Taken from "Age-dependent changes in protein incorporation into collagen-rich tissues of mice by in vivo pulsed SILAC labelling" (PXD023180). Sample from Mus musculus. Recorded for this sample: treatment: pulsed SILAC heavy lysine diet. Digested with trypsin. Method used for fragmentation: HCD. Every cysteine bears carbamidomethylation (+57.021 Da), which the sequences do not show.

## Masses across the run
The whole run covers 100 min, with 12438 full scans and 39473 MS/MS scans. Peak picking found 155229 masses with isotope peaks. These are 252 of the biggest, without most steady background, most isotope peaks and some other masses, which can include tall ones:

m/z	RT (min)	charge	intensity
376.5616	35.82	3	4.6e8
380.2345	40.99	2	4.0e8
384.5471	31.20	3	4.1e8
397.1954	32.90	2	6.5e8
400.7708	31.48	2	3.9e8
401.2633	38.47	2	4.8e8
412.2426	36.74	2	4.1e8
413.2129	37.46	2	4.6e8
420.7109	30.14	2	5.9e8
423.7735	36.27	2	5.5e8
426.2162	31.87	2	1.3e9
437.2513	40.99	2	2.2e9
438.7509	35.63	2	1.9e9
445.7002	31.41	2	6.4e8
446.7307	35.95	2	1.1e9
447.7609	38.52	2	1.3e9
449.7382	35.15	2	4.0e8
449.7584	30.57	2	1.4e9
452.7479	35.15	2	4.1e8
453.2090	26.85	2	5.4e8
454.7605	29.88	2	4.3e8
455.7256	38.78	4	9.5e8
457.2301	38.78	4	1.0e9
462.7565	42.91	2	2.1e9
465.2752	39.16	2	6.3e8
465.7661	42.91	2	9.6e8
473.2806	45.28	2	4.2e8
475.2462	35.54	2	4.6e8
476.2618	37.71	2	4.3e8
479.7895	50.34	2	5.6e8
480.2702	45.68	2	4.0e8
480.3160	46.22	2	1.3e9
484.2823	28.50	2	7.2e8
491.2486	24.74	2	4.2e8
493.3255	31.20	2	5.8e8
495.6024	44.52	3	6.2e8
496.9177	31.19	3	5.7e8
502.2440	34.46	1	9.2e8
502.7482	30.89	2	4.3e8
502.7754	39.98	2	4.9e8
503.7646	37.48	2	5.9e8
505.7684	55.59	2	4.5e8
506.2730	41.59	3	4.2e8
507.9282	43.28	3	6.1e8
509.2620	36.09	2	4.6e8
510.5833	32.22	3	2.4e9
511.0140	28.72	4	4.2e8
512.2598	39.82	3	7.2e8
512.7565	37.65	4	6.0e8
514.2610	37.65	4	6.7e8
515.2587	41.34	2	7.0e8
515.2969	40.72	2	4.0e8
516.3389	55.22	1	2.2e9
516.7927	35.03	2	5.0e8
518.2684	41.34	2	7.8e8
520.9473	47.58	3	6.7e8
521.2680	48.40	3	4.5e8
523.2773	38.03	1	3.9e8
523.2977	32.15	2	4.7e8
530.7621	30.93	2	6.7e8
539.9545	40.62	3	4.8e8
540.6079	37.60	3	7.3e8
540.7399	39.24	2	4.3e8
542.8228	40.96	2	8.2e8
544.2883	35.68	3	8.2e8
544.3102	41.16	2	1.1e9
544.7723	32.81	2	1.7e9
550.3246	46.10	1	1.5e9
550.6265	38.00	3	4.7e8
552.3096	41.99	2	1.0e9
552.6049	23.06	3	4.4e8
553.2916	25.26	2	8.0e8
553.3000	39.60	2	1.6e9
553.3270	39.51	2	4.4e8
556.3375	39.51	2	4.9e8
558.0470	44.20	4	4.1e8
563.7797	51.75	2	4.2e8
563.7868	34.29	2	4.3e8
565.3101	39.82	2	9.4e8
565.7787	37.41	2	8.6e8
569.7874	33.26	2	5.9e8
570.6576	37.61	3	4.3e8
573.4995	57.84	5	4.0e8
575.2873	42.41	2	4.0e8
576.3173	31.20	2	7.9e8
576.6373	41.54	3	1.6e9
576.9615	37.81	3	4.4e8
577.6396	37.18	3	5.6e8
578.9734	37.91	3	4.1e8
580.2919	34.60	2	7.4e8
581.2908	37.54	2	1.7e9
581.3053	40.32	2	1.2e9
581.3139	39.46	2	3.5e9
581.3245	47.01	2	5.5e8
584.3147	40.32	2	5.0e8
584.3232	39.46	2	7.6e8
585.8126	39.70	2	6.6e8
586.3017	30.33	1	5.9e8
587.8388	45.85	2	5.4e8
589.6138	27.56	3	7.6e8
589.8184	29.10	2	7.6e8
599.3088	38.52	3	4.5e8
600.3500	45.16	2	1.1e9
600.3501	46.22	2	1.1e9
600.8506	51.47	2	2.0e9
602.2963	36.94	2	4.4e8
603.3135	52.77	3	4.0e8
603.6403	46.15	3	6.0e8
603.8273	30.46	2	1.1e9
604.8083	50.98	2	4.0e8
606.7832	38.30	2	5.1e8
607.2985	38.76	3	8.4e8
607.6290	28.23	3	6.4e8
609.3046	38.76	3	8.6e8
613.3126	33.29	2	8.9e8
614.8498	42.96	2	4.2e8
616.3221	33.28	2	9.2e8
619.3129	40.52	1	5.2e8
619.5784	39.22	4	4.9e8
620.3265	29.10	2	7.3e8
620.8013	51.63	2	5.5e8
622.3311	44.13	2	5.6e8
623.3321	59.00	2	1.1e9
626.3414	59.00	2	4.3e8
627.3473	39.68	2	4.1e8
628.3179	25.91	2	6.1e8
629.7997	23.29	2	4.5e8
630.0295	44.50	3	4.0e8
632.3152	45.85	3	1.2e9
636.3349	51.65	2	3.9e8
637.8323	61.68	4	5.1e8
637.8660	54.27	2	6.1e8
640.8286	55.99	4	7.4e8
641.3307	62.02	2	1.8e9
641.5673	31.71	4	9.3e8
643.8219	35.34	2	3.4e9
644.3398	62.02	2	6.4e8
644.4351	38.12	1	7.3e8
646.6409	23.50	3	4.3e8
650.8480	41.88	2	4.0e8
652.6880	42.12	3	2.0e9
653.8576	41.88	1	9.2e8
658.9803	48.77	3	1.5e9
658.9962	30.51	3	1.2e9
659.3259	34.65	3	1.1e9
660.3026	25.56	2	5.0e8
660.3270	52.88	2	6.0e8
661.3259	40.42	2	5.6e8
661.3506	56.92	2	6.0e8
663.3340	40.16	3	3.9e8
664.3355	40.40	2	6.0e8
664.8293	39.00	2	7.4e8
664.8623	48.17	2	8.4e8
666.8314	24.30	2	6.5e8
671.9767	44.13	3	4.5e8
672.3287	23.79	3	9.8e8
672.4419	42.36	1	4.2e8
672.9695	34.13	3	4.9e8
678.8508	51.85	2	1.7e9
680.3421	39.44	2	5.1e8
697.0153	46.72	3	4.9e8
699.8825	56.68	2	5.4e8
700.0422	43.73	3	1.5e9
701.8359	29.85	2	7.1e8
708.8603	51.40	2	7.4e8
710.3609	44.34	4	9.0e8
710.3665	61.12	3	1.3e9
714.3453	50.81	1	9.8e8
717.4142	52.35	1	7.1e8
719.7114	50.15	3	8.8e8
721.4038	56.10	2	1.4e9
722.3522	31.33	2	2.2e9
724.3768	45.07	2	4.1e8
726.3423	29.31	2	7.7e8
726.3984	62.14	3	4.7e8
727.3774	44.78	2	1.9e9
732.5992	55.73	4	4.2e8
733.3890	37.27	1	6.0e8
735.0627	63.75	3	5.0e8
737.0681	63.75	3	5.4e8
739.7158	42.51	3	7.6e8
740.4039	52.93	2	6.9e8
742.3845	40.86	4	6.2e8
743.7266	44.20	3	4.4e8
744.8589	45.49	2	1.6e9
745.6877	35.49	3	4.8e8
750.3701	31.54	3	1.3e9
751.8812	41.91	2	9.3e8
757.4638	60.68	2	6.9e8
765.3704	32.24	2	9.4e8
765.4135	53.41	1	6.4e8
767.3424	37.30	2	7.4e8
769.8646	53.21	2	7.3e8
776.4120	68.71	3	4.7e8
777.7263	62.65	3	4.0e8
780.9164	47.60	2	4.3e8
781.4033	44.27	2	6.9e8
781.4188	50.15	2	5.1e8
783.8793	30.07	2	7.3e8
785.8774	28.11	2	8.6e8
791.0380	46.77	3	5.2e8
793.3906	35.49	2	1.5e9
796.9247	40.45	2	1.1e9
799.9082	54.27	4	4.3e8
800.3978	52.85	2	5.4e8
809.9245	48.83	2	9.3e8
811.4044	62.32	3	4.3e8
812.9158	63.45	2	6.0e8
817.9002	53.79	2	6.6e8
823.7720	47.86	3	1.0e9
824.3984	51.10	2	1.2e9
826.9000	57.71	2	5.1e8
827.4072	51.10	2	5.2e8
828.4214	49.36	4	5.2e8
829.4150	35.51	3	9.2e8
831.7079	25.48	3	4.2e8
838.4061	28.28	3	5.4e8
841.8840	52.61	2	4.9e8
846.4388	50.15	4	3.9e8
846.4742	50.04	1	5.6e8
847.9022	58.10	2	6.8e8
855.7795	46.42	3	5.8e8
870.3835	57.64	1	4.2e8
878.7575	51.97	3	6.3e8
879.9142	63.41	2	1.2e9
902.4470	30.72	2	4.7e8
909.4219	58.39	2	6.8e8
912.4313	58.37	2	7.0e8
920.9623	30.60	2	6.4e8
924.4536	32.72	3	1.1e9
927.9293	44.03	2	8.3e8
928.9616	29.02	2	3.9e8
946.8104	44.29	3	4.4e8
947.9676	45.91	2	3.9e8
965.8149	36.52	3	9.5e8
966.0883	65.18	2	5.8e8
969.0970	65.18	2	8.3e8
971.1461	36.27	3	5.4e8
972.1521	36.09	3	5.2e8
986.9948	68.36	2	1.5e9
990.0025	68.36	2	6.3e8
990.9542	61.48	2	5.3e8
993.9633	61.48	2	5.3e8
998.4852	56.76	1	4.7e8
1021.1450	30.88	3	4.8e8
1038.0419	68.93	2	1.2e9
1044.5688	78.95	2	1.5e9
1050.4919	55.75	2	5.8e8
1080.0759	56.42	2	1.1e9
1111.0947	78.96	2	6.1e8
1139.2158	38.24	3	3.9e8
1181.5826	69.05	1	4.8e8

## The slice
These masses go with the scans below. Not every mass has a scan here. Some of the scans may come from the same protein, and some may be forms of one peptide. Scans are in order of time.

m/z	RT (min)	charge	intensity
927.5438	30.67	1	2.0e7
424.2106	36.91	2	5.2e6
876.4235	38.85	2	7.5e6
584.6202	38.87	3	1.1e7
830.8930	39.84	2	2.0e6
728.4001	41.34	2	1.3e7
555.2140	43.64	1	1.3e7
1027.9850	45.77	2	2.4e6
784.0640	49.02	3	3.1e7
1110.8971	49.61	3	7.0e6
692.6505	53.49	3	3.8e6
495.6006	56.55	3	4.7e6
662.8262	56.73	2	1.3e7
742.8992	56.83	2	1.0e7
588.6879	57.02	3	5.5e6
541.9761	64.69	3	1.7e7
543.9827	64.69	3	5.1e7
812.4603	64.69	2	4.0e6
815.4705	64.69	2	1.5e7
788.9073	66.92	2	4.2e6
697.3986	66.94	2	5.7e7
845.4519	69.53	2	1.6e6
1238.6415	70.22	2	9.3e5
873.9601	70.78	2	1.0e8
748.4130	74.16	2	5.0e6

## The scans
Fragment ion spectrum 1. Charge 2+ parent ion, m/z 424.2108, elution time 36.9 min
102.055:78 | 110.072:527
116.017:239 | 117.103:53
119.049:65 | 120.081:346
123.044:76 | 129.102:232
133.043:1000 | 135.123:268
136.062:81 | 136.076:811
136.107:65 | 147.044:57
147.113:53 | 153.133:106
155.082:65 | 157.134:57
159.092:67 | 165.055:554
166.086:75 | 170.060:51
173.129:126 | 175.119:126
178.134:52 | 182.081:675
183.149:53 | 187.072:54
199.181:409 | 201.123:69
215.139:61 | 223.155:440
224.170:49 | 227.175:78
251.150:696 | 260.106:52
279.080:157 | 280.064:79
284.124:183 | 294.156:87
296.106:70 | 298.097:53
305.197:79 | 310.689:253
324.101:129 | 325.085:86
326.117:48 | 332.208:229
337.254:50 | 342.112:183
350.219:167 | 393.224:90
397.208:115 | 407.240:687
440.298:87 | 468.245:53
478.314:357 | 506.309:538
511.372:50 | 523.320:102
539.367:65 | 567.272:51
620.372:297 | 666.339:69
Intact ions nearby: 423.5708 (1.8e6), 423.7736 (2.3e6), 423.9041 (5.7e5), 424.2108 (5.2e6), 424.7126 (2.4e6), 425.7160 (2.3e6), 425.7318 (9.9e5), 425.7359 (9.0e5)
Proposed peptide: HLVGVCY (confidence 0.95)
From: Cytochrome c1, heme protein, mitochondrial (Cyc1, Q9D0M3)
Ion assignments: imm(H) (110.072), imm(C(cam)) (133.043), imm(Y) (136.076), y1 (182.081), a2 (223.155), b2 (251.150), int(VC) (260.106), y2-H2O (324.101), b3-H2O (332.208), y2 (342.112), b3 (350.219), b4 (407.240), a5 (478.314), b5 (506.309), b6 (666.339)

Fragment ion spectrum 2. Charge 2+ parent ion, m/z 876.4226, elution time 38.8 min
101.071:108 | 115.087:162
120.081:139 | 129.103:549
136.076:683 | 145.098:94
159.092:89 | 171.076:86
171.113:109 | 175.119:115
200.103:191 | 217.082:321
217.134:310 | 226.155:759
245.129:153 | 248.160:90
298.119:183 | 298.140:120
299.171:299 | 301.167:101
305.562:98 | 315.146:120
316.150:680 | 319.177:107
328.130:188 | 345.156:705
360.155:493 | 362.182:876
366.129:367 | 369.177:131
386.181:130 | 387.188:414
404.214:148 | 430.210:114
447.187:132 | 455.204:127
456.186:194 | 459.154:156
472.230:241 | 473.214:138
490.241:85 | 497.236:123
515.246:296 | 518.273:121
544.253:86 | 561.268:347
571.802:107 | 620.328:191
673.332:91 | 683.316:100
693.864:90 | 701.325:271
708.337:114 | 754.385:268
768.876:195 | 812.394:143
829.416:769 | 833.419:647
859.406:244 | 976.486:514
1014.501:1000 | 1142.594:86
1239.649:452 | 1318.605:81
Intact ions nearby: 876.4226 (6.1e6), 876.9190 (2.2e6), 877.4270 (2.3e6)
Proposed peptide: SDYFPKPYPNPEAAR (confidence 0.90)
From: Cytochrome c1, heme protein, mitochondrial (Cyc1, Q9D0M3)
Ion assignments: imm(F) (120.081), imm(Y) (136.076), y1 (175.119), int(PEA) (298.140), b3 (366.129), int(PEAA) (369.177), y10++ (571.802), y11++ (620.328), y12++ (693.864), y7 (754.385), y9 (1014.501), y10 (1142.594), y11 (1239.649)

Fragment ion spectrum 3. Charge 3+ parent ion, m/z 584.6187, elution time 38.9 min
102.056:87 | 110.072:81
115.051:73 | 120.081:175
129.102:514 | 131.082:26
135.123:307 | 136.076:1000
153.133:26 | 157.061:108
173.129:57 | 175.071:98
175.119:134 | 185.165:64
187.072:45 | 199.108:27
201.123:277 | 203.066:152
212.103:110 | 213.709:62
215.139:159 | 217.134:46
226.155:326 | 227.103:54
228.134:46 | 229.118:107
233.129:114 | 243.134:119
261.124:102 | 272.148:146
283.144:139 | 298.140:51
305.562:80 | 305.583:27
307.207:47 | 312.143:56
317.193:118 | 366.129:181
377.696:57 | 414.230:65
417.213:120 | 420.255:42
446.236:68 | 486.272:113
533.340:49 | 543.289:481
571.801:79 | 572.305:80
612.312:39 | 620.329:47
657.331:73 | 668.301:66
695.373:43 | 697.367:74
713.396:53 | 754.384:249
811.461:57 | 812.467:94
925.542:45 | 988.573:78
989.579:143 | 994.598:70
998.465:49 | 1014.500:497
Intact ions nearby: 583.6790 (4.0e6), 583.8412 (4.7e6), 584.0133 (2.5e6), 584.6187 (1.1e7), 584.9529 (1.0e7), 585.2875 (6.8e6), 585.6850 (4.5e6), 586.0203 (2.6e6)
Same neutral mass as scan 2, at another charge and at about the same time. The peaks in common include that scan's b3, y1, y7, y9, y10++ and y11++.
Proposed peptide: SDYFPKPYPNPEAAR (confidence 0.99)
From: Cytochrome c1, heme protein, mitochondrial (Cyc1, Q9D0M3)
Ion assignments: imm(E) (102.056), imm(F) (120.081), imm(Y) (136.076), a2 (175.071), y1 (175.119), int(PE-CO) (199.108), b2 (203.066), int(PN) (212.103), int(PK) (226.155), int(PE) (227.103), int(PY-CO) (233.129), int(PY) (261.124), y5++ (272.148), int(PEA) (298.140), y3 (317.193), b3 (366.129), y7++ (377.696), y4 (446.236), int(PKPY) (486.272), y5 (543.289), y10++ (571.801), y10++ isotope (572.305), y11++ (620.329), y6 (657.331), int(PKPYPN) (697.367), y7 (754.384), b8 (998.465), y9 (1014.500)

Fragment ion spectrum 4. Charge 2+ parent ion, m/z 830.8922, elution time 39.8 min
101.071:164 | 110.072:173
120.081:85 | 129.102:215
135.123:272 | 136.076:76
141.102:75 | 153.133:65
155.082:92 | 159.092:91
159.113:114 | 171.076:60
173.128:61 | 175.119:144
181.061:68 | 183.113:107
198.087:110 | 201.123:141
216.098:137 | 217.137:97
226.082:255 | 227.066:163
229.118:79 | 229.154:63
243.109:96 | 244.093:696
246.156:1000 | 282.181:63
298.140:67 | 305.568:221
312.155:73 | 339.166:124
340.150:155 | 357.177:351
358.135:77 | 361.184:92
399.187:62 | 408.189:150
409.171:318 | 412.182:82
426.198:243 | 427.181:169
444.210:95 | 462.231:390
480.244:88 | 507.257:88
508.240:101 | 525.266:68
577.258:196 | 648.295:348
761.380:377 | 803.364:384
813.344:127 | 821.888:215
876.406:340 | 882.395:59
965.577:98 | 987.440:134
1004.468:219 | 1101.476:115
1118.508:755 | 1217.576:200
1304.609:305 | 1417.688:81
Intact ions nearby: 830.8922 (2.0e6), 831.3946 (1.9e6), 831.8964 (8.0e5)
Proposed peptide: QDLSVNQDLADTDAR (confidence 0.99)
From: Annexin A1 (Anxa1, P10107)
Ion assignments: a1 (101.071), int(LS-CO) (173.128), y1 (175.119), int(LS-H2O) (183.113), int(LS) (201.123), a2 (216.098), b2-H2O (226.082), b2-NH3 (227.066), int(DL) (229.118), int(NQ) (243.109), b2 (244.093), y2 (246.156), b3-H2O (339.166), b3-NH3 (340.150), b3 (357.177), int(NQD) (358.135), y3 (361.184), b4-H2O (426.198), b4-NH3 (427.181), b4 (444.210), y4 (462.231), b5-H2O (525.266), y5 (577.258), y6 (648.295), y7 (761.380), precursor-H2O++ (821.888), y8 (876.406), b8-H2O (882.395), y9-NH3 (987.440), y9 (1004.468), y10-NH3 (1101.476), y10 (1118.508), y11 (1217.576), y12 (1304.609), y13 (1417.688)

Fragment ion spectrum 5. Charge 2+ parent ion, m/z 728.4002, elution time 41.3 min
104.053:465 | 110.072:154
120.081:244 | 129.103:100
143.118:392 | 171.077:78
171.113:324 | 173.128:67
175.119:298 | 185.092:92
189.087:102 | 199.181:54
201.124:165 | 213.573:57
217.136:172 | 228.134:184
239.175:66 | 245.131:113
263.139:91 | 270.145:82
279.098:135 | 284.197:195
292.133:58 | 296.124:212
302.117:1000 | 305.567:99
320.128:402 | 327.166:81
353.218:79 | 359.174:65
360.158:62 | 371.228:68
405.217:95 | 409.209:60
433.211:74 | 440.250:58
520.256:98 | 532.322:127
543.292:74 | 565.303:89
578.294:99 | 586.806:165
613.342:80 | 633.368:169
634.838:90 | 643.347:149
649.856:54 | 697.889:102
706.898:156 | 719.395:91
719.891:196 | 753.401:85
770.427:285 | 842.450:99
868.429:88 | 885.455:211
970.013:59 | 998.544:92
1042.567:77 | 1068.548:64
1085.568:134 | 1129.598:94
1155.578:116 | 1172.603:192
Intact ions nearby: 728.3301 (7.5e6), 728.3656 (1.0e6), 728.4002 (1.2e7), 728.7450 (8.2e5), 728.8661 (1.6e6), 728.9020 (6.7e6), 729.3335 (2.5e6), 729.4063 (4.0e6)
Proposed peptide: GLLSSLDHTSIR[+0.9840]R (confidence 0.90)
From: Cytochrome c1, heme protein, mitochondrial (Cyc1, Q9D0M3)
Ion assignments: imm(H) (110.072), a2 (143.118), int(TS-H2O) (171.077), b2 (171.113), int(LS-CO) (173.128), y1 (175.119), int(TS) (189.087), int(LS) (201.124), b3 (284.197), b4-H2O (353.218), b4 (371.228), b5-H2O (440.250), y4 (532.322), y9++ (543.292), y10-NH3++ (578.294), y10++ (586.806), y5 (633.368), y11-NH3++ (634.838), y11++ (643.347), precursor-H2O++ (719.395), precursor-NH3++ (719.891), y6-NH3 (753.401), y6 (770.427), y7-NH3 (868.429), y7 (885.455), y8 (998.544), y9-NH3 (1068.548), y9 (1085.568), y10-NH3 (1155.578), y10 (1172.603)

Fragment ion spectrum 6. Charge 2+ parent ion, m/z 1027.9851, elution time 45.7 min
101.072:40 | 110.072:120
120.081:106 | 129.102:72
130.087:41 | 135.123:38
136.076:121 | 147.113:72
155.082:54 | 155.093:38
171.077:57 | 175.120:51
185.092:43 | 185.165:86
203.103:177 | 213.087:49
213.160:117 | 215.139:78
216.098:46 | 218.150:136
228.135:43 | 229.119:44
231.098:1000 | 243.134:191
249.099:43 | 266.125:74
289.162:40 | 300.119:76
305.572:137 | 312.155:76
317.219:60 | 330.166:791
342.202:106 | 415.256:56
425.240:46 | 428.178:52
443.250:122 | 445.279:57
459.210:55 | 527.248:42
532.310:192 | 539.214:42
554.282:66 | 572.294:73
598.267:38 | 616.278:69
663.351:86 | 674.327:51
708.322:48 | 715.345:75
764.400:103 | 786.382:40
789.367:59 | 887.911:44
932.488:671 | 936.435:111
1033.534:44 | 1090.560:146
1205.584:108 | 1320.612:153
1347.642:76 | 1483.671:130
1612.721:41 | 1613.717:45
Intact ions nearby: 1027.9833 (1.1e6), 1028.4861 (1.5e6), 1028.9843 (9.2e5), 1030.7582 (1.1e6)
Proposed peptide: TEVLEYDDGTPATMSQVAK (confidence 0.99)
From: Cytochrome c1, heme protein, mitochondrial (Cyc1, Q9D0M3)
Ion assignments: imm(Q) (101.072), y1-H2O (129.102), y1-NH3 (130.087), imm(Y) (136.076), y1 (147.113), int(VL-CO) (185.165), a2 (203.103), b2-H2O (213.087), int(VL) (213.160), int(LE-CO) (215.139), int(SQ) (216.098), y2 (218.150), int(QV) (228.135), int(EV) (229.119), b2 (231.098), int(LE) (243.134), b3-H2O (312.155), y3 (317.219), b3 (330.166), int(EVL) (342.202), a4 (415.256), b4-H2O (425.240), b4 (443.250), y4 (445.279), y5 (532.310), b5-H2O (554.282), b5 (572.294), int(PATMSQ) (616.278), y6 (663.351), y7 (764.400), y9 (932.488), y10 (1033.534), y11 (1090.560), y12 (1205.584), y13 (1320.612), y14 (1483.671), y15 (1612.721), y15 isotope (1613.717)

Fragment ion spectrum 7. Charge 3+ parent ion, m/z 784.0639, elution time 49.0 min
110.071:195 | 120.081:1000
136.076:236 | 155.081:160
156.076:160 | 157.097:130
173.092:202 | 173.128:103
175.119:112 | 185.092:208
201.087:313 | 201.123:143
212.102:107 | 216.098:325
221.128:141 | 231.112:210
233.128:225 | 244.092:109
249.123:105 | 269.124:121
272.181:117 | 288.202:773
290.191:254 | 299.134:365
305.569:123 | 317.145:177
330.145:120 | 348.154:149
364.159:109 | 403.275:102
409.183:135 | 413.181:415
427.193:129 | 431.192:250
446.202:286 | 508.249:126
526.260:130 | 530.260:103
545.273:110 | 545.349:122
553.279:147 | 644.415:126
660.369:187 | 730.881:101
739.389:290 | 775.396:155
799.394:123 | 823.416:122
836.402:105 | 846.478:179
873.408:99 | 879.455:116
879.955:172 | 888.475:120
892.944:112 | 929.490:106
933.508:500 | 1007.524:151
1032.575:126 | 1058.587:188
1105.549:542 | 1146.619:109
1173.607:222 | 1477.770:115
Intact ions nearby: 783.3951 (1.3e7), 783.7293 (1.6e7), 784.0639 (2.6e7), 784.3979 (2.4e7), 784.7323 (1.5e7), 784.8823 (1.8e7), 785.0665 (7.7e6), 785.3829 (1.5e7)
Proposed peptide: GGPGSAVSPYPSFNVSSDVAALHK[+6.0201] (confidence 0.99)
From: Annexin A1 (Anxa1, P10107)
Ion assignments: imm(H) (110.071), imm(F) (120.081), imm(Y) (136.076), b3 (212.102), int(GSA) (216.098), b4 (269.124), y2-H2O (272.181), y2 (290.191), int(GPGS) (299.134), int(SPY-H2O) (330.145), int(SPY) (348.154), y3 (403.275), b6-H2O (409.183), b6 (427.193), int(PSFN) (446.202), b7-H2O (508.249), b7 (526.260), int(PSFNV) (545.273), y5 (545.349), y6 (644.415), y14-NH3++ (730.881), y14++ (739.389), y8 (846.478), b10 (873.408), y9 (933.508), y10 (1032.575), y11 (1146.619), y14 (1477.770)

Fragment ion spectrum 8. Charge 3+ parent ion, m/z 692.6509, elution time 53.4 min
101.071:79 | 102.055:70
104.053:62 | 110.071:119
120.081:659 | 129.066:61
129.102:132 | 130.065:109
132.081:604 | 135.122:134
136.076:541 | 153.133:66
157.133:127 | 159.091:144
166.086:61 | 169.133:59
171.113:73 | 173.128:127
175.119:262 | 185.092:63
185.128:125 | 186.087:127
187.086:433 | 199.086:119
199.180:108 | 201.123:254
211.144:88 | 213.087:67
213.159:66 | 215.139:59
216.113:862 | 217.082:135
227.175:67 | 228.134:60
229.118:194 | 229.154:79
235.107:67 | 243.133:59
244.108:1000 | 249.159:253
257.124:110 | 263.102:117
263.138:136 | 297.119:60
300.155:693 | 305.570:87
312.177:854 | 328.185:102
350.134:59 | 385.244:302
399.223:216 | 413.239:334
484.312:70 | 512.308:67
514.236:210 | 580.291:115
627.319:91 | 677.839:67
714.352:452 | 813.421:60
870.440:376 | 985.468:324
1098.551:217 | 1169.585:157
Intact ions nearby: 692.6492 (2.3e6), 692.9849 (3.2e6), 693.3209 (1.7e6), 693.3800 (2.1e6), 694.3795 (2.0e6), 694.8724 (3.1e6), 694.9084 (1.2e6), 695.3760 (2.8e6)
Proposed peptide: GWFDSEGQALDGVSISDHR (confidence 0.99)
From: Replication protein A 70 kDa DNA-binding subunit (Rpa1, Q8VEE4)
Ion assignments: imm(Q) (101.071), imm(E) (102.055), imm(H) (110.071), imm(F) (120.081), int(AL-CO) (157.133), imm(W) (159.091), int(SI-CO) (173.128), y1 (175.119), int(AL) (185.128), int(GQ) (186.087), int(SI) (201.123), a2 (216.113), int(SE) (217.082), int(LD) (229.118), int(FD-CO) (235.107), b2 (244.108), int(GQA) (257.124), int(FD) (263.102), int(ALD) (300.155), y2 (312.177), int(FDS) (350.134), y4 (514.236), y5 (627.319), y13++ (677.839), y6 (714.352), y7 (813.421), y8 (870.440), y9 (985.468), y10 (1098.551), y11 (1169.585)

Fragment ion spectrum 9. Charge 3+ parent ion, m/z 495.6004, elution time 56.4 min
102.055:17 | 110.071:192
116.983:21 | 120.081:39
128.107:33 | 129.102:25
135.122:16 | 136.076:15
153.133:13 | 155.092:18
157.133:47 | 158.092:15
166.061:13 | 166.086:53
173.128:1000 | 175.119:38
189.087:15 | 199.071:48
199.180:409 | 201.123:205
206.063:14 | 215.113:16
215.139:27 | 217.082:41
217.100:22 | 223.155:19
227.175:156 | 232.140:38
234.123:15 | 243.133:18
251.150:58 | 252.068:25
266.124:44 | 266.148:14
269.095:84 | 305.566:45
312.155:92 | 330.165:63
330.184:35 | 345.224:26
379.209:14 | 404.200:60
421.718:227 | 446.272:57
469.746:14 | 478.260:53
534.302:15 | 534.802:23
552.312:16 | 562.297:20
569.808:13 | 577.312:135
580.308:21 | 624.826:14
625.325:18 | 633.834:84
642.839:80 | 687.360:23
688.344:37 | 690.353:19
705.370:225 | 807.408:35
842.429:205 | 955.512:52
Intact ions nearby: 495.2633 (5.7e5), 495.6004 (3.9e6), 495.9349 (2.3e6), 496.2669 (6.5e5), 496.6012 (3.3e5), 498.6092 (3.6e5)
Proposed peptide: SLESLLHQMTLGR (confidence 0.99)
From: Myocilin (Myoc, O70624)
Ion assignments: imm(E) (102.055), imm(H) (110.071), y1-NH3 (158.092), a2 (173.128), y1 (175.119), int(ES-CO) (189.087), int(ES-H2O) (199.071), int(LL-CO) (199.180), b2 (201.123), y2-NH3 (215.113), int(TL) (215.139), int(ES) (217.082), int(LH-CO) (223.155), int(LL) (227.175), y2 (232.140), int(LE) (243.133), int(LH) (251.150), int(HQ) (266.124), b3-H2O (312.155), b3 (330.165), y3 (345.224), int(LHQ) (379.209), y7++ (421.718), y4 (446.272), y8-NH3++ (469.746), y8++ (478.260), y9++ (534.802), y10-NH3++ (569.808), y5 (577.312), y11-H2O++ (633.834), y11++ (642.839), y6-H2O (687.360), y6-NH3 (688.344), y6 (705.370), y7 (842.429), y8 (955.512)

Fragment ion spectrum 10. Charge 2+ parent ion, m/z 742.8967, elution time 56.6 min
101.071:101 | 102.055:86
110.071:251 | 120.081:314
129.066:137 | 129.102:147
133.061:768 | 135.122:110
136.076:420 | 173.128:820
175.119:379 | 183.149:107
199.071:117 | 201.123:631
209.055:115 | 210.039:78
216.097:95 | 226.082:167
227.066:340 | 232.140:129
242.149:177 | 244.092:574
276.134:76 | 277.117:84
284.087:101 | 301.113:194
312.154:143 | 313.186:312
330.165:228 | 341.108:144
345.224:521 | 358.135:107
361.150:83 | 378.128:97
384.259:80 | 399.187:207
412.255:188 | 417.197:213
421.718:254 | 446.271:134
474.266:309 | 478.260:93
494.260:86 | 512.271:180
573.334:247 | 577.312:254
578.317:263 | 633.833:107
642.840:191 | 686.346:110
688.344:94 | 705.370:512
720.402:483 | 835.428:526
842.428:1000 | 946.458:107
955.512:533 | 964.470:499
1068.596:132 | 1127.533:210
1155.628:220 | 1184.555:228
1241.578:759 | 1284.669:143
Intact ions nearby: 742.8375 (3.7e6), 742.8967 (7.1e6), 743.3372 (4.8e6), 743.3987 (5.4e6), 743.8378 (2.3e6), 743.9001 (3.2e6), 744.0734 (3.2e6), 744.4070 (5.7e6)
The same neutral mass as scan 9, in a different charge state and at about the same time. Recurring here: that scan's y4, y5, y6, y7, y7++, y8, y8++ and y11++.
Proposed peptide: SLESLLHQMTLGR (confidence 0.99)
From: Myocilin (Myoc, O70624)
Ion assignments: imm(Q) (101.071), imm(E) (102.055), imm(H) (110.071), a2 (173.128), y1 (175.119), b2 (201.123), y2 (232.140), b3-H2O (312.154), b3 (330.165), y3 (345.224), int(QMT) (361.150), b4-H2O (399.187), b4 (417.197), y7++ (421.718), y4 (446.271), y8++ (478.260), b5-H2O (512.271), y5 (577.312), y10++ (578.317), y11-H2O++ (633.833), y11++ (642.840), y6-NH3 (688.344), y6 (705.370), y7 (842.428), y8 (955.512), y9 (1068.596), y10 (1155.628), y11 (1284.669)
Looks chimeric with: DQGGYEDFVEGLR/2 at m/z 742.84, with b2 (244.092), b3 (301.113), b4 (358.135), y4 (474.266), y5 (573.334), y6 (720.402), y7 (835.428), y8 (964.470), y9 (1127.533), y10 (1184.555), y11 (1241.578)

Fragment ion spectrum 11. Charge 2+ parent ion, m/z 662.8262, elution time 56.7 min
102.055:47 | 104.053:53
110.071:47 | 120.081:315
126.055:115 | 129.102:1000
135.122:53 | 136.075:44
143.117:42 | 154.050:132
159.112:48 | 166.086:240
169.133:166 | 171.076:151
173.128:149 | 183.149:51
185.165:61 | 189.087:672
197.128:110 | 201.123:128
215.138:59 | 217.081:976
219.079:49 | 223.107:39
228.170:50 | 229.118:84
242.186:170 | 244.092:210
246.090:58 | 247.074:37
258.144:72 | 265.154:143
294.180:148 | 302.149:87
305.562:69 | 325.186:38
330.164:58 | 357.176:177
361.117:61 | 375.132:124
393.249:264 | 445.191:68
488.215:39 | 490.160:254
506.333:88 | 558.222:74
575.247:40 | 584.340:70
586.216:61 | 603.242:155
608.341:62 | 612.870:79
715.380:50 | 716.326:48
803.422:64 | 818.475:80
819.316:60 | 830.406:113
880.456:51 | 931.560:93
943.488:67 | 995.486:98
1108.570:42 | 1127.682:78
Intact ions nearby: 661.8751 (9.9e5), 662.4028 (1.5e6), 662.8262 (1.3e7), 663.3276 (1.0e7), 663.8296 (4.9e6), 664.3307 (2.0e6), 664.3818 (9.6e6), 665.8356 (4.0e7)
Proposed peptide: SEIDMNEIKVF (confidence 0.99)
From: Annexin A1 (Anxa1, P10107)
Ion assignments: imm(E) (102.055), imm(M) (104.053), imm(F) (120.081), y1 (166.086), a2 (189.087), b2 (217.081), y2 (265.154), b3 (330.164), int(NEI) (357.176), int(DMN) (361.117), int(MNE) (375.132), y3 (393.249), b4 (445.191), int(MNEI) (488.215), int(DMNE) (490.160), y4 (506.333), b5-H2O (558.222), b7 (819.316), y7 (880.456), y8 (995.486), y9 (1108.570)

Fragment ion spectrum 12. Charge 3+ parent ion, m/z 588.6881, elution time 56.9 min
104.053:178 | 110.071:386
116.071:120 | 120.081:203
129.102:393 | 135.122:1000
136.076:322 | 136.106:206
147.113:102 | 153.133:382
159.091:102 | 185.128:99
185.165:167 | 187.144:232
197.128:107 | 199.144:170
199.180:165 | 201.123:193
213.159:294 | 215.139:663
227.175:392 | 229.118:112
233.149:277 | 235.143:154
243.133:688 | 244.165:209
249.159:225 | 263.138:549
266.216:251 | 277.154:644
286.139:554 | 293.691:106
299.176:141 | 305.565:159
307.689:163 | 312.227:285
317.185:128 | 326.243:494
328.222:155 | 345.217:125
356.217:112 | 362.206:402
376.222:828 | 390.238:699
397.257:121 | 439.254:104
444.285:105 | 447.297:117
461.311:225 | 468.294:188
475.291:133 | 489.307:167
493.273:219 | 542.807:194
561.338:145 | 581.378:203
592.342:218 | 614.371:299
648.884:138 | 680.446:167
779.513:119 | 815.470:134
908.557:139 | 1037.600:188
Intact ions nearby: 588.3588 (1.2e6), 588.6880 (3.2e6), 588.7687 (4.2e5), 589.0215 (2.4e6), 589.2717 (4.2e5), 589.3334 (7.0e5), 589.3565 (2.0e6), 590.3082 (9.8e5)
Proposed peptide: K[+6.0201]ALTGHLEEVVLAMLK[+6.0201] (confidence 0.99)
From: Annexin A1 (Anxa1, P10107)
Ion assignments: imm(M) (104.053), imm(H) (110.071), y1-H2O (135.122), y1-NH3 (136.106), y1 (153.133), y2 (266.216), b6-NH3++ (299.176), b6++ (307.689), int(VVL) (312.227), y3 (397.257), y4 (468.294), b9++ (493.273), b10++ (542.807), y5 (581.378), b11++ (592.342), b6 (614.371), b12++ (648.884), y6 (680.446), y7 (779.513), y15++ (815.470), y8 (908.557), y9 (1037.600)

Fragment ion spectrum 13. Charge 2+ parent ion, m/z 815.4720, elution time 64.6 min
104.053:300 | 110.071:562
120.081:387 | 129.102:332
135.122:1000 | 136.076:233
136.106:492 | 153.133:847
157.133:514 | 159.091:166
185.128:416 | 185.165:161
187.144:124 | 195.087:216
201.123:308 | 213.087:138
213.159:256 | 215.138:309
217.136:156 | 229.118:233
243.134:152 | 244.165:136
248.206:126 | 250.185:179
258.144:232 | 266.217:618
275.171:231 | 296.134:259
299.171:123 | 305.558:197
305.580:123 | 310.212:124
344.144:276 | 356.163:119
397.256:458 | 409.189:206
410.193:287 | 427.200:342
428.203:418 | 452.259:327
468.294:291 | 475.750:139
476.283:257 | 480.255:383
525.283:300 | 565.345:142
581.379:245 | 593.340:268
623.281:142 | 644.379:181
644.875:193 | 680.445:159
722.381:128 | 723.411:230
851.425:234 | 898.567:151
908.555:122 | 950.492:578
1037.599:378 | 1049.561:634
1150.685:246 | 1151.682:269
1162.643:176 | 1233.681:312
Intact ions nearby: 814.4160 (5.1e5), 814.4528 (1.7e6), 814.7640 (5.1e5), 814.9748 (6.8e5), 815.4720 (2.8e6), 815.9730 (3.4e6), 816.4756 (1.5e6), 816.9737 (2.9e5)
Compared with scan 12, this peptide measures about 134.11 Da lighter. Shared peaks include that scan's y1, y2, y3, y4, y5, y6, y8 and y9. Moved by the same mass, divided by the ion's charge: scan 12's b6 to 480.255 (b5 here), b10++ to 475.750 (b9++ here), b11++ to 525.283 (b10++ here).
Proposed peptide: ALTGHLEEVVLAMLK[+6.0201] (confidence 0.99)
From: Annexin A1 (Anxa1, P10107)
Ion assignments: imm(M) (104.053), imm(H) (110.071), y1-H2O (135.122), y1-NH3 (136.106), y1 (153.133), a2 (157.133), b2 (185.128), int(VL-CO) (185.165), int(LT-CO) (187.144), int(GH) (195.087), int(EV-CO) (201.123), int(VL) (213.159), int(LT) (215.138), int(EV) (229.118), int(LE) (243.134), y2-H2O (248.206), y2 (266.217), int(TGH) (296.134), y3 (397.256), a5 (452.259), y4 (468.294), b9++ (475.750), b5 (480.255), b10++ (525.283), a6 (565.345), y5 (581.379), b6 (593.340), y11++ (644.379), y11++ isotope (644.875), y6 (680.445), b7 (722.381), y13++ (723.411), b8 (851.425), y8 (908.555), b9 (950.492), y9 (1037.599), b10 (1049.561), y10 (1150.685), y10 isotope (1151.682), b11 (1162.643), b12 (1233.681)

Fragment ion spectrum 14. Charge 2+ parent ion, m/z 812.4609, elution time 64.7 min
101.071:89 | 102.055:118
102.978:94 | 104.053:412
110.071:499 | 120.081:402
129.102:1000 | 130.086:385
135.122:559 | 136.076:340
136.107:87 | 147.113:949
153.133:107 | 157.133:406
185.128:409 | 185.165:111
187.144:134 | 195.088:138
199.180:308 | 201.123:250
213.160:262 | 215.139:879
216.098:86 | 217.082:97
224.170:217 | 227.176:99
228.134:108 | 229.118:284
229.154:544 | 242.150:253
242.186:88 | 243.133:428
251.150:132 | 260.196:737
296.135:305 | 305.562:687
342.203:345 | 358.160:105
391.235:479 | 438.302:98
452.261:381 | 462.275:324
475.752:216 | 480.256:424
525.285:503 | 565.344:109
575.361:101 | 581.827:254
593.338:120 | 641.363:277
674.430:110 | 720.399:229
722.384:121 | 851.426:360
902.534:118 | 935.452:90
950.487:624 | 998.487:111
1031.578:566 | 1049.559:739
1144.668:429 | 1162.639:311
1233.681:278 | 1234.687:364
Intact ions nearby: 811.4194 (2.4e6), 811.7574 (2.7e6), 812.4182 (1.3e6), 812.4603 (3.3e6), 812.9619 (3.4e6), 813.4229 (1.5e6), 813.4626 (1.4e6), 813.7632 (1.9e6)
Compared with scan 13, this peptide measures about 6.02 Da lighter. Recurring here: that scan's b7, b8, b9, b9++, b10, b10++, b11 and b12. Moved by the same mass: scan 13's y1 to 147.113, y2 to 260.196, y3 to 391.235, y4 to 462.275, y5 to 575.361.
Proposed peptide: ALTGHLEEVVLAMLK (confidence 0.99)
From: Annexin A1 (Anxa1, P10107)
Ion assignments: imm(E) (102.055), imm(M) (104.053), imm(H) (110.071), y1-H2O (129.102), y1-NH3 (130.086), y1 (147.113), a2 (157.133), b2 (185.128), int(VL-CO) (185.165), int(LT-CO) (187.144), int(GH) (195.088), int(EV-CO) (201.123), int(VL) (213.160), int(LT) (215.139), int(EV) (229.118), y2-H2O (242.186), int(LE) (243.133), int(HL) (251.150), y2 (260.196), int(TGH) (296.135), int(EEV) (358.160), y3 (391.235), a5 (452.261), y4 (462.275), b9++ (475.752), b5 (480.256), b10++ (525.285), a6 (565.344), y5 (575.361), b11++ (581.827), b6 (593.338), y11++ (641.363), y6 (674.430), y13++ (720.399), b7 (722.384), b8 (851.426), y8 (902.534), b9 (950.487), y9 (1031.578), b10 (1049.559), y10 (1144.668), b11 (1162.639), b12 (1233.681), b12 isotope (1234.687)

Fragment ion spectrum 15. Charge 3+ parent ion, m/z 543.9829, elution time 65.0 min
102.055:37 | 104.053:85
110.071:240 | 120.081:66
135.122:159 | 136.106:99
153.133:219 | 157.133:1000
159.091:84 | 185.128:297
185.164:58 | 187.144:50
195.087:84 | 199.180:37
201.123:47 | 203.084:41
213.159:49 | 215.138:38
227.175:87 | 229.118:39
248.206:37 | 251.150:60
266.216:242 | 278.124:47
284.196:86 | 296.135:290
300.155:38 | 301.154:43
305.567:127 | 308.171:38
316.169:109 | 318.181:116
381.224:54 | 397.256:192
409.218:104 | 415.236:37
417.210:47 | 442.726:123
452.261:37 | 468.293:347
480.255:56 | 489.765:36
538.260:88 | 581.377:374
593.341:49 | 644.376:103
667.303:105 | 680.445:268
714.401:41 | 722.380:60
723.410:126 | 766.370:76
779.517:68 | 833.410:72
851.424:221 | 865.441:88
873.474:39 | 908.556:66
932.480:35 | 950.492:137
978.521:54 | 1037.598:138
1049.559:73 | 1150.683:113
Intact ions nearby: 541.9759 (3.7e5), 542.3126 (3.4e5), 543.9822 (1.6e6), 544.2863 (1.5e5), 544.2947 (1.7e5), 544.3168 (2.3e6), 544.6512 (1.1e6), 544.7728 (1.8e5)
The same neutral mass as scan 13, in a different charge state and at about the same time. The peaks in common include that scan's y4, y5, y6, y8, y9, y10, y11++ and y13++.
Proposed peptide: ALTGHLEEVVLAMLK[+6.0201] (confidence 0.99)
From: Annexin A1 (Anxa1, P10107)
Ion assignments: imm(E) (102.055), imm(M) (104.053), imm(H) (110.071), y1-H2O (135.122), y1-NH3 (136.106), y1 (153.133), a2 (157.133), b2 (185.128), int(VL-CO) (185.164), int(LT-CO) (187.144), int(GH) (195.087), int(EV-CO) (201.123), int(AM) (203.084), int(VL) (213.159), int(LT) (215.138), int(EV) (229.118), y2-H2O (248.206), int(HL) (251.150), y2 (266.216), int(TGH-H2O) (278.124), int(VLA) (284.196), int(TGH) (296.135), int(GHL) (308.171), int(LAM) (316.169), y3 (397.256), int(LTGH) (409.218), int(VLAM) (415.236), b8-H2O++ (417.210), a5 (452.261), y4 (468.293), b5 (480.255), y5 (581.377), b6 (593.341), y11++ (644.376), y6 (680.445), y13-H2O++ (714.401), b7 (722.380), y13++ (723.410), y7 (779.517), b8-H2O (833.410), b8 (851.424), y8 (908.556), b9-H2O (932.480), b9 (950.492), y9 (1037.598), b10 (1049.559), y10 (1150.683)

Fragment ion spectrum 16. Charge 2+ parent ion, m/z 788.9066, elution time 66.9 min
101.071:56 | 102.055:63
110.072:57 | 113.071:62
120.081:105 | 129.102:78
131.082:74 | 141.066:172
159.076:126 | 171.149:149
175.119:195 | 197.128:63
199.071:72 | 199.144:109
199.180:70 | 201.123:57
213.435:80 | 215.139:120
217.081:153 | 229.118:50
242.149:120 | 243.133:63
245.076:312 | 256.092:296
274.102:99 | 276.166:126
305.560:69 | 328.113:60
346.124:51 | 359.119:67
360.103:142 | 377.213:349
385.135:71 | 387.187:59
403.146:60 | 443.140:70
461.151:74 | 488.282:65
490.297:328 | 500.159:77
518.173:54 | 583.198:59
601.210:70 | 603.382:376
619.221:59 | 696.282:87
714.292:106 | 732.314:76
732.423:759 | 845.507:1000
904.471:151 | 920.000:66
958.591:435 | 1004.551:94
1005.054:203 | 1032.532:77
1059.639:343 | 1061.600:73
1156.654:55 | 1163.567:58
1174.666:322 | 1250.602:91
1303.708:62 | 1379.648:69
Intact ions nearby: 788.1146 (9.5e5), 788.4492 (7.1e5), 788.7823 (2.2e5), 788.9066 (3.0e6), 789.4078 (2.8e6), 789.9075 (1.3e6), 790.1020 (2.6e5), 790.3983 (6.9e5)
Proposed peptide: GTDEDTLIEILTTR (confidence 0.99)
From: Annexin A1 (Anxa1, P10107)
Ion assignments: imm(E) (102.055), a2 (131.082), b2-H2O (141.066), b2 (159.076), y1 (175.119), int(TL-H2O) (197.128), int(TD-H2O) (199.071), int(TL) (215.139), int(TD) (217.081), int(IE) (243.133), int(DE) (245.076), b3-H2O (256.092), b3 (274.102), y2 (276.166), int(TDE-H2O) (328.113), int(TDE) (346.124), int(DED) (360.103), y3 (377.213), b4-H2O (385.135), b4 (403.146), int(TDED) (461.151), y4 (490.297), b5-H2O (500.159), b5 (518.173), b6-H2O (601.210), y5 (603.382), b6 (619.221), b7-H2O (714.292), y6 (732.423), y7 (845.507), y8 (958.591), y9 (1059.639), y10-H2O (1156.654), y10 (1174.666), y11 (1303.708)

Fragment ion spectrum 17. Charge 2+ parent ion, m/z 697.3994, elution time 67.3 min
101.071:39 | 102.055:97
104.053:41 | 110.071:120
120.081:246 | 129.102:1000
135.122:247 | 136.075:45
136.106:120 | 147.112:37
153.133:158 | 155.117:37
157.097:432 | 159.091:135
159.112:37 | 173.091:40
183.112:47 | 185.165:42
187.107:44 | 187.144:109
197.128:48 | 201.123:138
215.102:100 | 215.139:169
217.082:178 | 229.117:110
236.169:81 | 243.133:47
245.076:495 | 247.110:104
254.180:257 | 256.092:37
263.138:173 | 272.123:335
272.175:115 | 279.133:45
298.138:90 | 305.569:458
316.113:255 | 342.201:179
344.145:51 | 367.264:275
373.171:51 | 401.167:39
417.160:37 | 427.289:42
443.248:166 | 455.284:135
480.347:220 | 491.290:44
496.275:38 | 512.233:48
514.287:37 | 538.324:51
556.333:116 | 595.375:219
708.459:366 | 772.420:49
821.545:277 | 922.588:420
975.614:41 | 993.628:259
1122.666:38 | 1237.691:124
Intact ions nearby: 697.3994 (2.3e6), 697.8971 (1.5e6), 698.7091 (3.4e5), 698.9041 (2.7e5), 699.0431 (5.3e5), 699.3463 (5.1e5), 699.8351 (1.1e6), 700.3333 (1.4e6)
Proposed peptide: GVDEATIIDILTK[+6.0201] (confidence 0.99)
From: Annexin A1 (Anxa1, P10107)
Ion assignments: imm(E) (102.055), a2 (129.102), y1-H2O (135.122), y1-NH3 (136.106), y1 (153.133), b2 (157.097), int(AT) (173.091), int(VD-CO) (187.107), int(TI-CO) (187.144), int(TI-H2O) (197.128), int(ID-CO) (201.123), int(VD) (215.102), int(TI) (215.139), int(DE-CO) (217.082), int(ID) (229.117), y2-H2O (236.169), int(DE) (245.076), y2 (254.180), b3 (272.123), int(DEA) (316.113), int(IID) (342.201), int(VDE) (344.145), y3 (367.264), a4 (373.171), b4 (401.167), int(DEAT) (417.160), int(TIID) (443.248), int(IIDI) (455.284), y4 (480.347), y5 (595.375), y6 (708.459), y7 (821.545), y8 (922.588), y9-H2O (975.614), y9 (993.628), y10 (1122.666), y11 (1237.691)

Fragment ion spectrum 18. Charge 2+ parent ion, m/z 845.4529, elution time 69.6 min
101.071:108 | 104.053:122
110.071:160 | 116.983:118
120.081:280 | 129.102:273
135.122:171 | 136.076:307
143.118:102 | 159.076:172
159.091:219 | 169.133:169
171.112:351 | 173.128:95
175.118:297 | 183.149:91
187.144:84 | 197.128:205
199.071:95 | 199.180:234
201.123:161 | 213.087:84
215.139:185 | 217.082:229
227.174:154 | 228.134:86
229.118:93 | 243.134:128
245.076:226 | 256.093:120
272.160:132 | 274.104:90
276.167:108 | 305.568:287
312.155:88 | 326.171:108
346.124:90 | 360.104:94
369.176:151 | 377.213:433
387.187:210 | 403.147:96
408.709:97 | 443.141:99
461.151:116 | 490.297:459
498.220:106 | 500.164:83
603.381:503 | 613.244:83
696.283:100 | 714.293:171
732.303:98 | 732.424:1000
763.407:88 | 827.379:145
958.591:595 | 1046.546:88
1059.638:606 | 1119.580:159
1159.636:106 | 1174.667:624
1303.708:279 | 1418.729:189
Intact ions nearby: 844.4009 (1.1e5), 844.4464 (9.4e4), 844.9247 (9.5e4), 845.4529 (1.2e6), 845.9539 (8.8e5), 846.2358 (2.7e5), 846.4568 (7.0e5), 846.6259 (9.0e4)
Against scan 16, the neutral mass is about 113.09 Da heavier. The peaks in common include that scan's y3, y4, y5, y6, y8, y9, y10 and y11. Shifted by that mass: scan 16's b3 to 387.187 (b4 here), b6 to 732.303 (b7 here).
Proposed peptide: LGTDEDTLIEILTTR (confidence 0.99)
From: Annexin A1 (Anxa1, P10107)
Ion assignments: a2 (143.118), int(GT) (159.076), b2 (171.112), y1 (175.118), int(TL-CO) (187.144), int(TL-H2O) (197.128), int(TD-H2O) (199.071), int(LI-CO) (199.180), int(TL) (215.139), int(TD) (217.082), int(LI) (227.174), int(IE) (243.134), int(DE) (245.076), int(GTD-H2O) (256.093), b3 (272.160), int(GTD) (274.104), y2 (276.167), int(TDE) (346.124), int(DED) (360.104), b4-H2O (369.176), y3 (377.213), b4 (387.187), int(GTDE) (403.147), int(TDED) (461.151), y4 (490.297), b5-H2O (498.220), y5 (603.381), b6-H2O (613.244), b7-H2O (714.293), b7 (732.303), y6 (732.424), b8-H2O (827.379), y8 (958.591), y9 (1059.638), y10 (1174.667), y11 (1303.708), y12 (1418.729)

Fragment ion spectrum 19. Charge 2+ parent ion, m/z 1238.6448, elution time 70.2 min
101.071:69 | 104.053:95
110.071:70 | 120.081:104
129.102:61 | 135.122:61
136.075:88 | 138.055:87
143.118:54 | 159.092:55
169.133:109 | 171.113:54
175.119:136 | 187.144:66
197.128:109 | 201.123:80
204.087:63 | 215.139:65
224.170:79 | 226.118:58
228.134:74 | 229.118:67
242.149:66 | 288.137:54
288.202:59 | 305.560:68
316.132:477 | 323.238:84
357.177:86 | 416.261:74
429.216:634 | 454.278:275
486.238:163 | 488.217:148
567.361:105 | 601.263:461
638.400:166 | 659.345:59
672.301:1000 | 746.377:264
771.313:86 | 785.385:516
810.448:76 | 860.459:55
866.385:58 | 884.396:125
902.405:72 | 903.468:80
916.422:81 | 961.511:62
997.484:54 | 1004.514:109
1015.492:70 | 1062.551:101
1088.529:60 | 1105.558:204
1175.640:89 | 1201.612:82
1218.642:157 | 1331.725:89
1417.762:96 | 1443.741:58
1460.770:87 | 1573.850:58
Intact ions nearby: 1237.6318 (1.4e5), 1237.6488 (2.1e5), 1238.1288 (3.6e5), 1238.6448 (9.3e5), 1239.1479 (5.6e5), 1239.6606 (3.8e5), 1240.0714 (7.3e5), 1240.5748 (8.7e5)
Proposed peptide: GLGTDEDTLIEILTTRSN[+0.9840]EQIR via the M+1 peak (confidence 0.75) or GLGTDEDTLIEILTTRSNEQ[+0.9840]IR via the M+1 peak (confidence 0.15)
From: Annexin A1 (Anxa1, P10107)
Ion assignments, assuming the first: imm(Q) (101.071), a2 (143.118), b2 (171.113), y1 (175.119), b3 (228.134), y2 (288.202), y3 (416.261), b8-H2O (771.313), b9-H2O (884.396), b9 (902.405), y7 (903.468), b10-H2O (997.484), y8 (1004.514), b10 (1015.492), y9-NH3 (1088.529), y9 (1105.558), y10-NH3 (1201.612), y10 (1218.642), y11 (1331.725), y12-NH3 (1443.741), y12 (1460.770), y13 (1573.850)

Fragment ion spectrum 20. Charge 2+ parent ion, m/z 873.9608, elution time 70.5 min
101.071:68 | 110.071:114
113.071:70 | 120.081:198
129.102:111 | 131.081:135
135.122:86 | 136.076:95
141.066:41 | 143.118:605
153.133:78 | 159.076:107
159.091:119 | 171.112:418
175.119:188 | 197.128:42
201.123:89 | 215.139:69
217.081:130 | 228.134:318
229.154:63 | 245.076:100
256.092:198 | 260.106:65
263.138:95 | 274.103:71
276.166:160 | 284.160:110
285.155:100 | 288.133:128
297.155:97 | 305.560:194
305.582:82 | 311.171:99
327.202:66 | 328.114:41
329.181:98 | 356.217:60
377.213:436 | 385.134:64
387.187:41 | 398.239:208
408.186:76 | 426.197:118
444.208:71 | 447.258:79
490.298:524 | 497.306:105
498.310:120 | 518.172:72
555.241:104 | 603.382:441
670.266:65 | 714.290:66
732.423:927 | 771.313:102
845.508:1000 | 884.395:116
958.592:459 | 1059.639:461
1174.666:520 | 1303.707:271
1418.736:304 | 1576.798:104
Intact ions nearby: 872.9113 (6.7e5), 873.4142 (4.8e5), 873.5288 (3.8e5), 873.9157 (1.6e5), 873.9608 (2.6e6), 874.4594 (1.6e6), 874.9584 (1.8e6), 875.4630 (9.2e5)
Relative to scan 18, this peptide measures about 57.02 Da heavier. Recurring here: that scan's y4, y5, y6, y8, y9, y10, y11 and y12. Shifted by that mass: that scan's b2 to 228.134 (b3 here), b3 to 329.181 (b4 here), b4 to 444.208 (b5 here).
Proposed peptide: GLGTDEDTLIEILTTR (confidence 0.99)
From: Annexin A1 (Anxa1, P10107)
Ion assignments: int(GT-CO) (131.081), int(GT-H2O) (141.066), a2 (143.118), int(GT) (159.076), b2 (171.112), y1 (175.119), int(TL-H2O) (197.128), int(TL) (215.139), int(TD) (217.081), b3 (228.134), int(DE) (245.076), int(GTD-H2O) (256.092), int(GTD) (274.103), y2 (276.166), b4-H2O (311.171), b4 (329.181), int(LIE) (356.217), y3 (377.213), int(LGTD) (387.187), b5-H2O (426.197), b5 (444.208), y4 (490.298), b6-H2O (555.241), y5 (603.382), b7-H2O (670.266), y6 (732.423), b8-H2O (771.313), y7 (845.508), b9-H2O (884.395), y8 (958.592), y9 (1059.639), y10 (1174.666), y11 (1303.707), y12 (1418.736), y14 (1576.798)

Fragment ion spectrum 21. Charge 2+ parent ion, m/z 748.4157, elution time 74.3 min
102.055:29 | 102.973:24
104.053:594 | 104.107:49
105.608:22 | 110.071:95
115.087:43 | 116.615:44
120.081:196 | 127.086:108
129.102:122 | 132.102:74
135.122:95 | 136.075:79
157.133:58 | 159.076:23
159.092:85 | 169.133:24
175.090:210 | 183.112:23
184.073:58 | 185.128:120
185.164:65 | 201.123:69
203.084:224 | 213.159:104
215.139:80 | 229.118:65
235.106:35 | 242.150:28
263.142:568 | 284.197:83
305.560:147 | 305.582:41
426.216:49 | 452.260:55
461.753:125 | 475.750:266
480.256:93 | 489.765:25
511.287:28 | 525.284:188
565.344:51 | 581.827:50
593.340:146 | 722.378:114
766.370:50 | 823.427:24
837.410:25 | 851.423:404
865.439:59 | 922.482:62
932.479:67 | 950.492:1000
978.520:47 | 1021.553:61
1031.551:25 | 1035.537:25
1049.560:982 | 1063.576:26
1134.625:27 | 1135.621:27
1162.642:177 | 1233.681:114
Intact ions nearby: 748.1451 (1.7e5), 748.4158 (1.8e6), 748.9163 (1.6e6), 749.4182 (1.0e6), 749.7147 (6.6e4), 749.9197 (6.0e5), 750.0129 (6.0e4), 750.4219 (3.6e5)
Compared with scan 14, this peptide measures about 128.09 Da lighter. The peaks in common include scan 14's b8, b9, b9++, b10, b10++, b11, b11++ and b12. Moved by the same mass: scan 14's y2 to 132.102 (y1 here), y3 to 263.142 (y2 here).
Proposed peptide: ALTGHLEEVVLAML (confidence 0.99)
From: Annexin A1 (Anxa1, P10107)
Ion assignments: imm(E) (102.055), imm(M) (104.053), imm(H) (110.071), y1 (132.102), a2 (157.133), int(TG) (159.076), int(AM-CO) (175.090), b2 (185.128), int(VL-CO) (185.164), int(EV-CO) (201.123), int(AM) (203.084), int(VL) (213.159), int(LT) (215.139), int(EV) (229.118), y2 (263.142), int(VLA) (284.197), b8++ (426.216), a5 (452.260), b9++ (475.750), b5 (480.256), b10++ (525.284), a6 (565.344), b11++ (581.827), b6 (593.340), b7 (722.378), a8 (823.427), b8 (851.423), b9-H2O (932.479), b9 (950.492), b10-H2O (1031.551), b10 (1049.560), y10-H2O (1135.621), b11 (1162.642), b12 (1233.681)

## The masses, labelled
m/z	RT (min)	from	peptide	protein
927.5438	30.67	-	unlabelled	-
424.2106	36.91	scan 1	HLVGVCY	Cyc1
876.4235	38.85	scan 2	SDYFPKPYPNPEAAR	Cyc1
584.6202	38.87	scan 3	SDYFPKPYPNPEAAR	Cyc1
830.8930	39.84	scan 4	QDLSVNQDLADTDAR	Anxa1
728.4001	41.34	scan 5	GLLSSLDHTSIR[+0.9840]R	Cyc1
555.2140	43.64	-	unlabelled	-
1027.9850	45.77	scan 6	TEVLEYDDGTPATMSQVAK	Cyc1
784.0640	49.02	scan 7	GGPGSAVSPYPSFNVSSDVAALHK[+6.0201]	Anxa1
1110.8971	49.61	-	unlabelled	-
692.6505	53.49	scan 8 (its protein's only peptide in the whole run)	GWFDSEGQALDGVSISDHR	Rpa1 (rests on one peptide)
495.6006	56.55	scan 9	SLESLLHQMTLGR	Myoc
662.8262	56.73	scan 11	SEIDMNEIKVF	Anxa1
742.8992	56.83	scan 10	SLESLLHQMTLGR	Myoc
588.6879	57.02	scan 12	K[+6.0201]ALTGHLEEVVLAMLK[+6.0201]	Anxa1
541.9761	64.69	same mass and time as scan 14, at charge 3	ALTGHLEEVVLAMLK	Anxa1
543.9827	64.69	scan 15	ALTGHLEEVVLAMLK[+6.0201]	Anxa1
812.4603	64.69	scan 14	ALTGHLEEVVLAMLK	Anxa1
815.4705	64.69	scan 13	ALTGHLEEVVLAMLK[+6.0201]	Anxa1
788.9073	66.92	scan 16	GTDEDTLIEILTTR	Anxa1
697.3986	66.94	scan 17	GVDEATIIDILTK[+6.0201]	Anxa1
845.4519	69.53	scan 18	LGTDEDTLIEILTTR	Anxa1
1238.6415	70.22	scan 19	GLGTDEDTLIEILTTRSN[+0.9840]EQIR via the M+1 peak (uncertain)	Anxa1
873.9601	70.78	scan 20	GLGTDEDTLIEILTTR	Anxa1
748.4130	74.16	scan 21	ALTGHLEEVVLAML	Anxa1

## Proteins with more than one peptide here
- Scans 1, 2, 3, 5 and 6: 4 peptides of Cytochrome c1, heme protein, mitochondrial (Cyc1, Q9D0M3). These scans cover residues 100-112, 134-140, 172-186 and 250-268 of its 325 residues.
- Scans 4, 7, 11, 12, 13, 14, 15, 16, 17, 18, 19, 20 and 21: 11 peptides of Annexin A1 (Anxa1, P10107). These scans cover residues 30-53, 59-71, 98-113, 129-150, 190-204 and 304-314 of its 346 residues.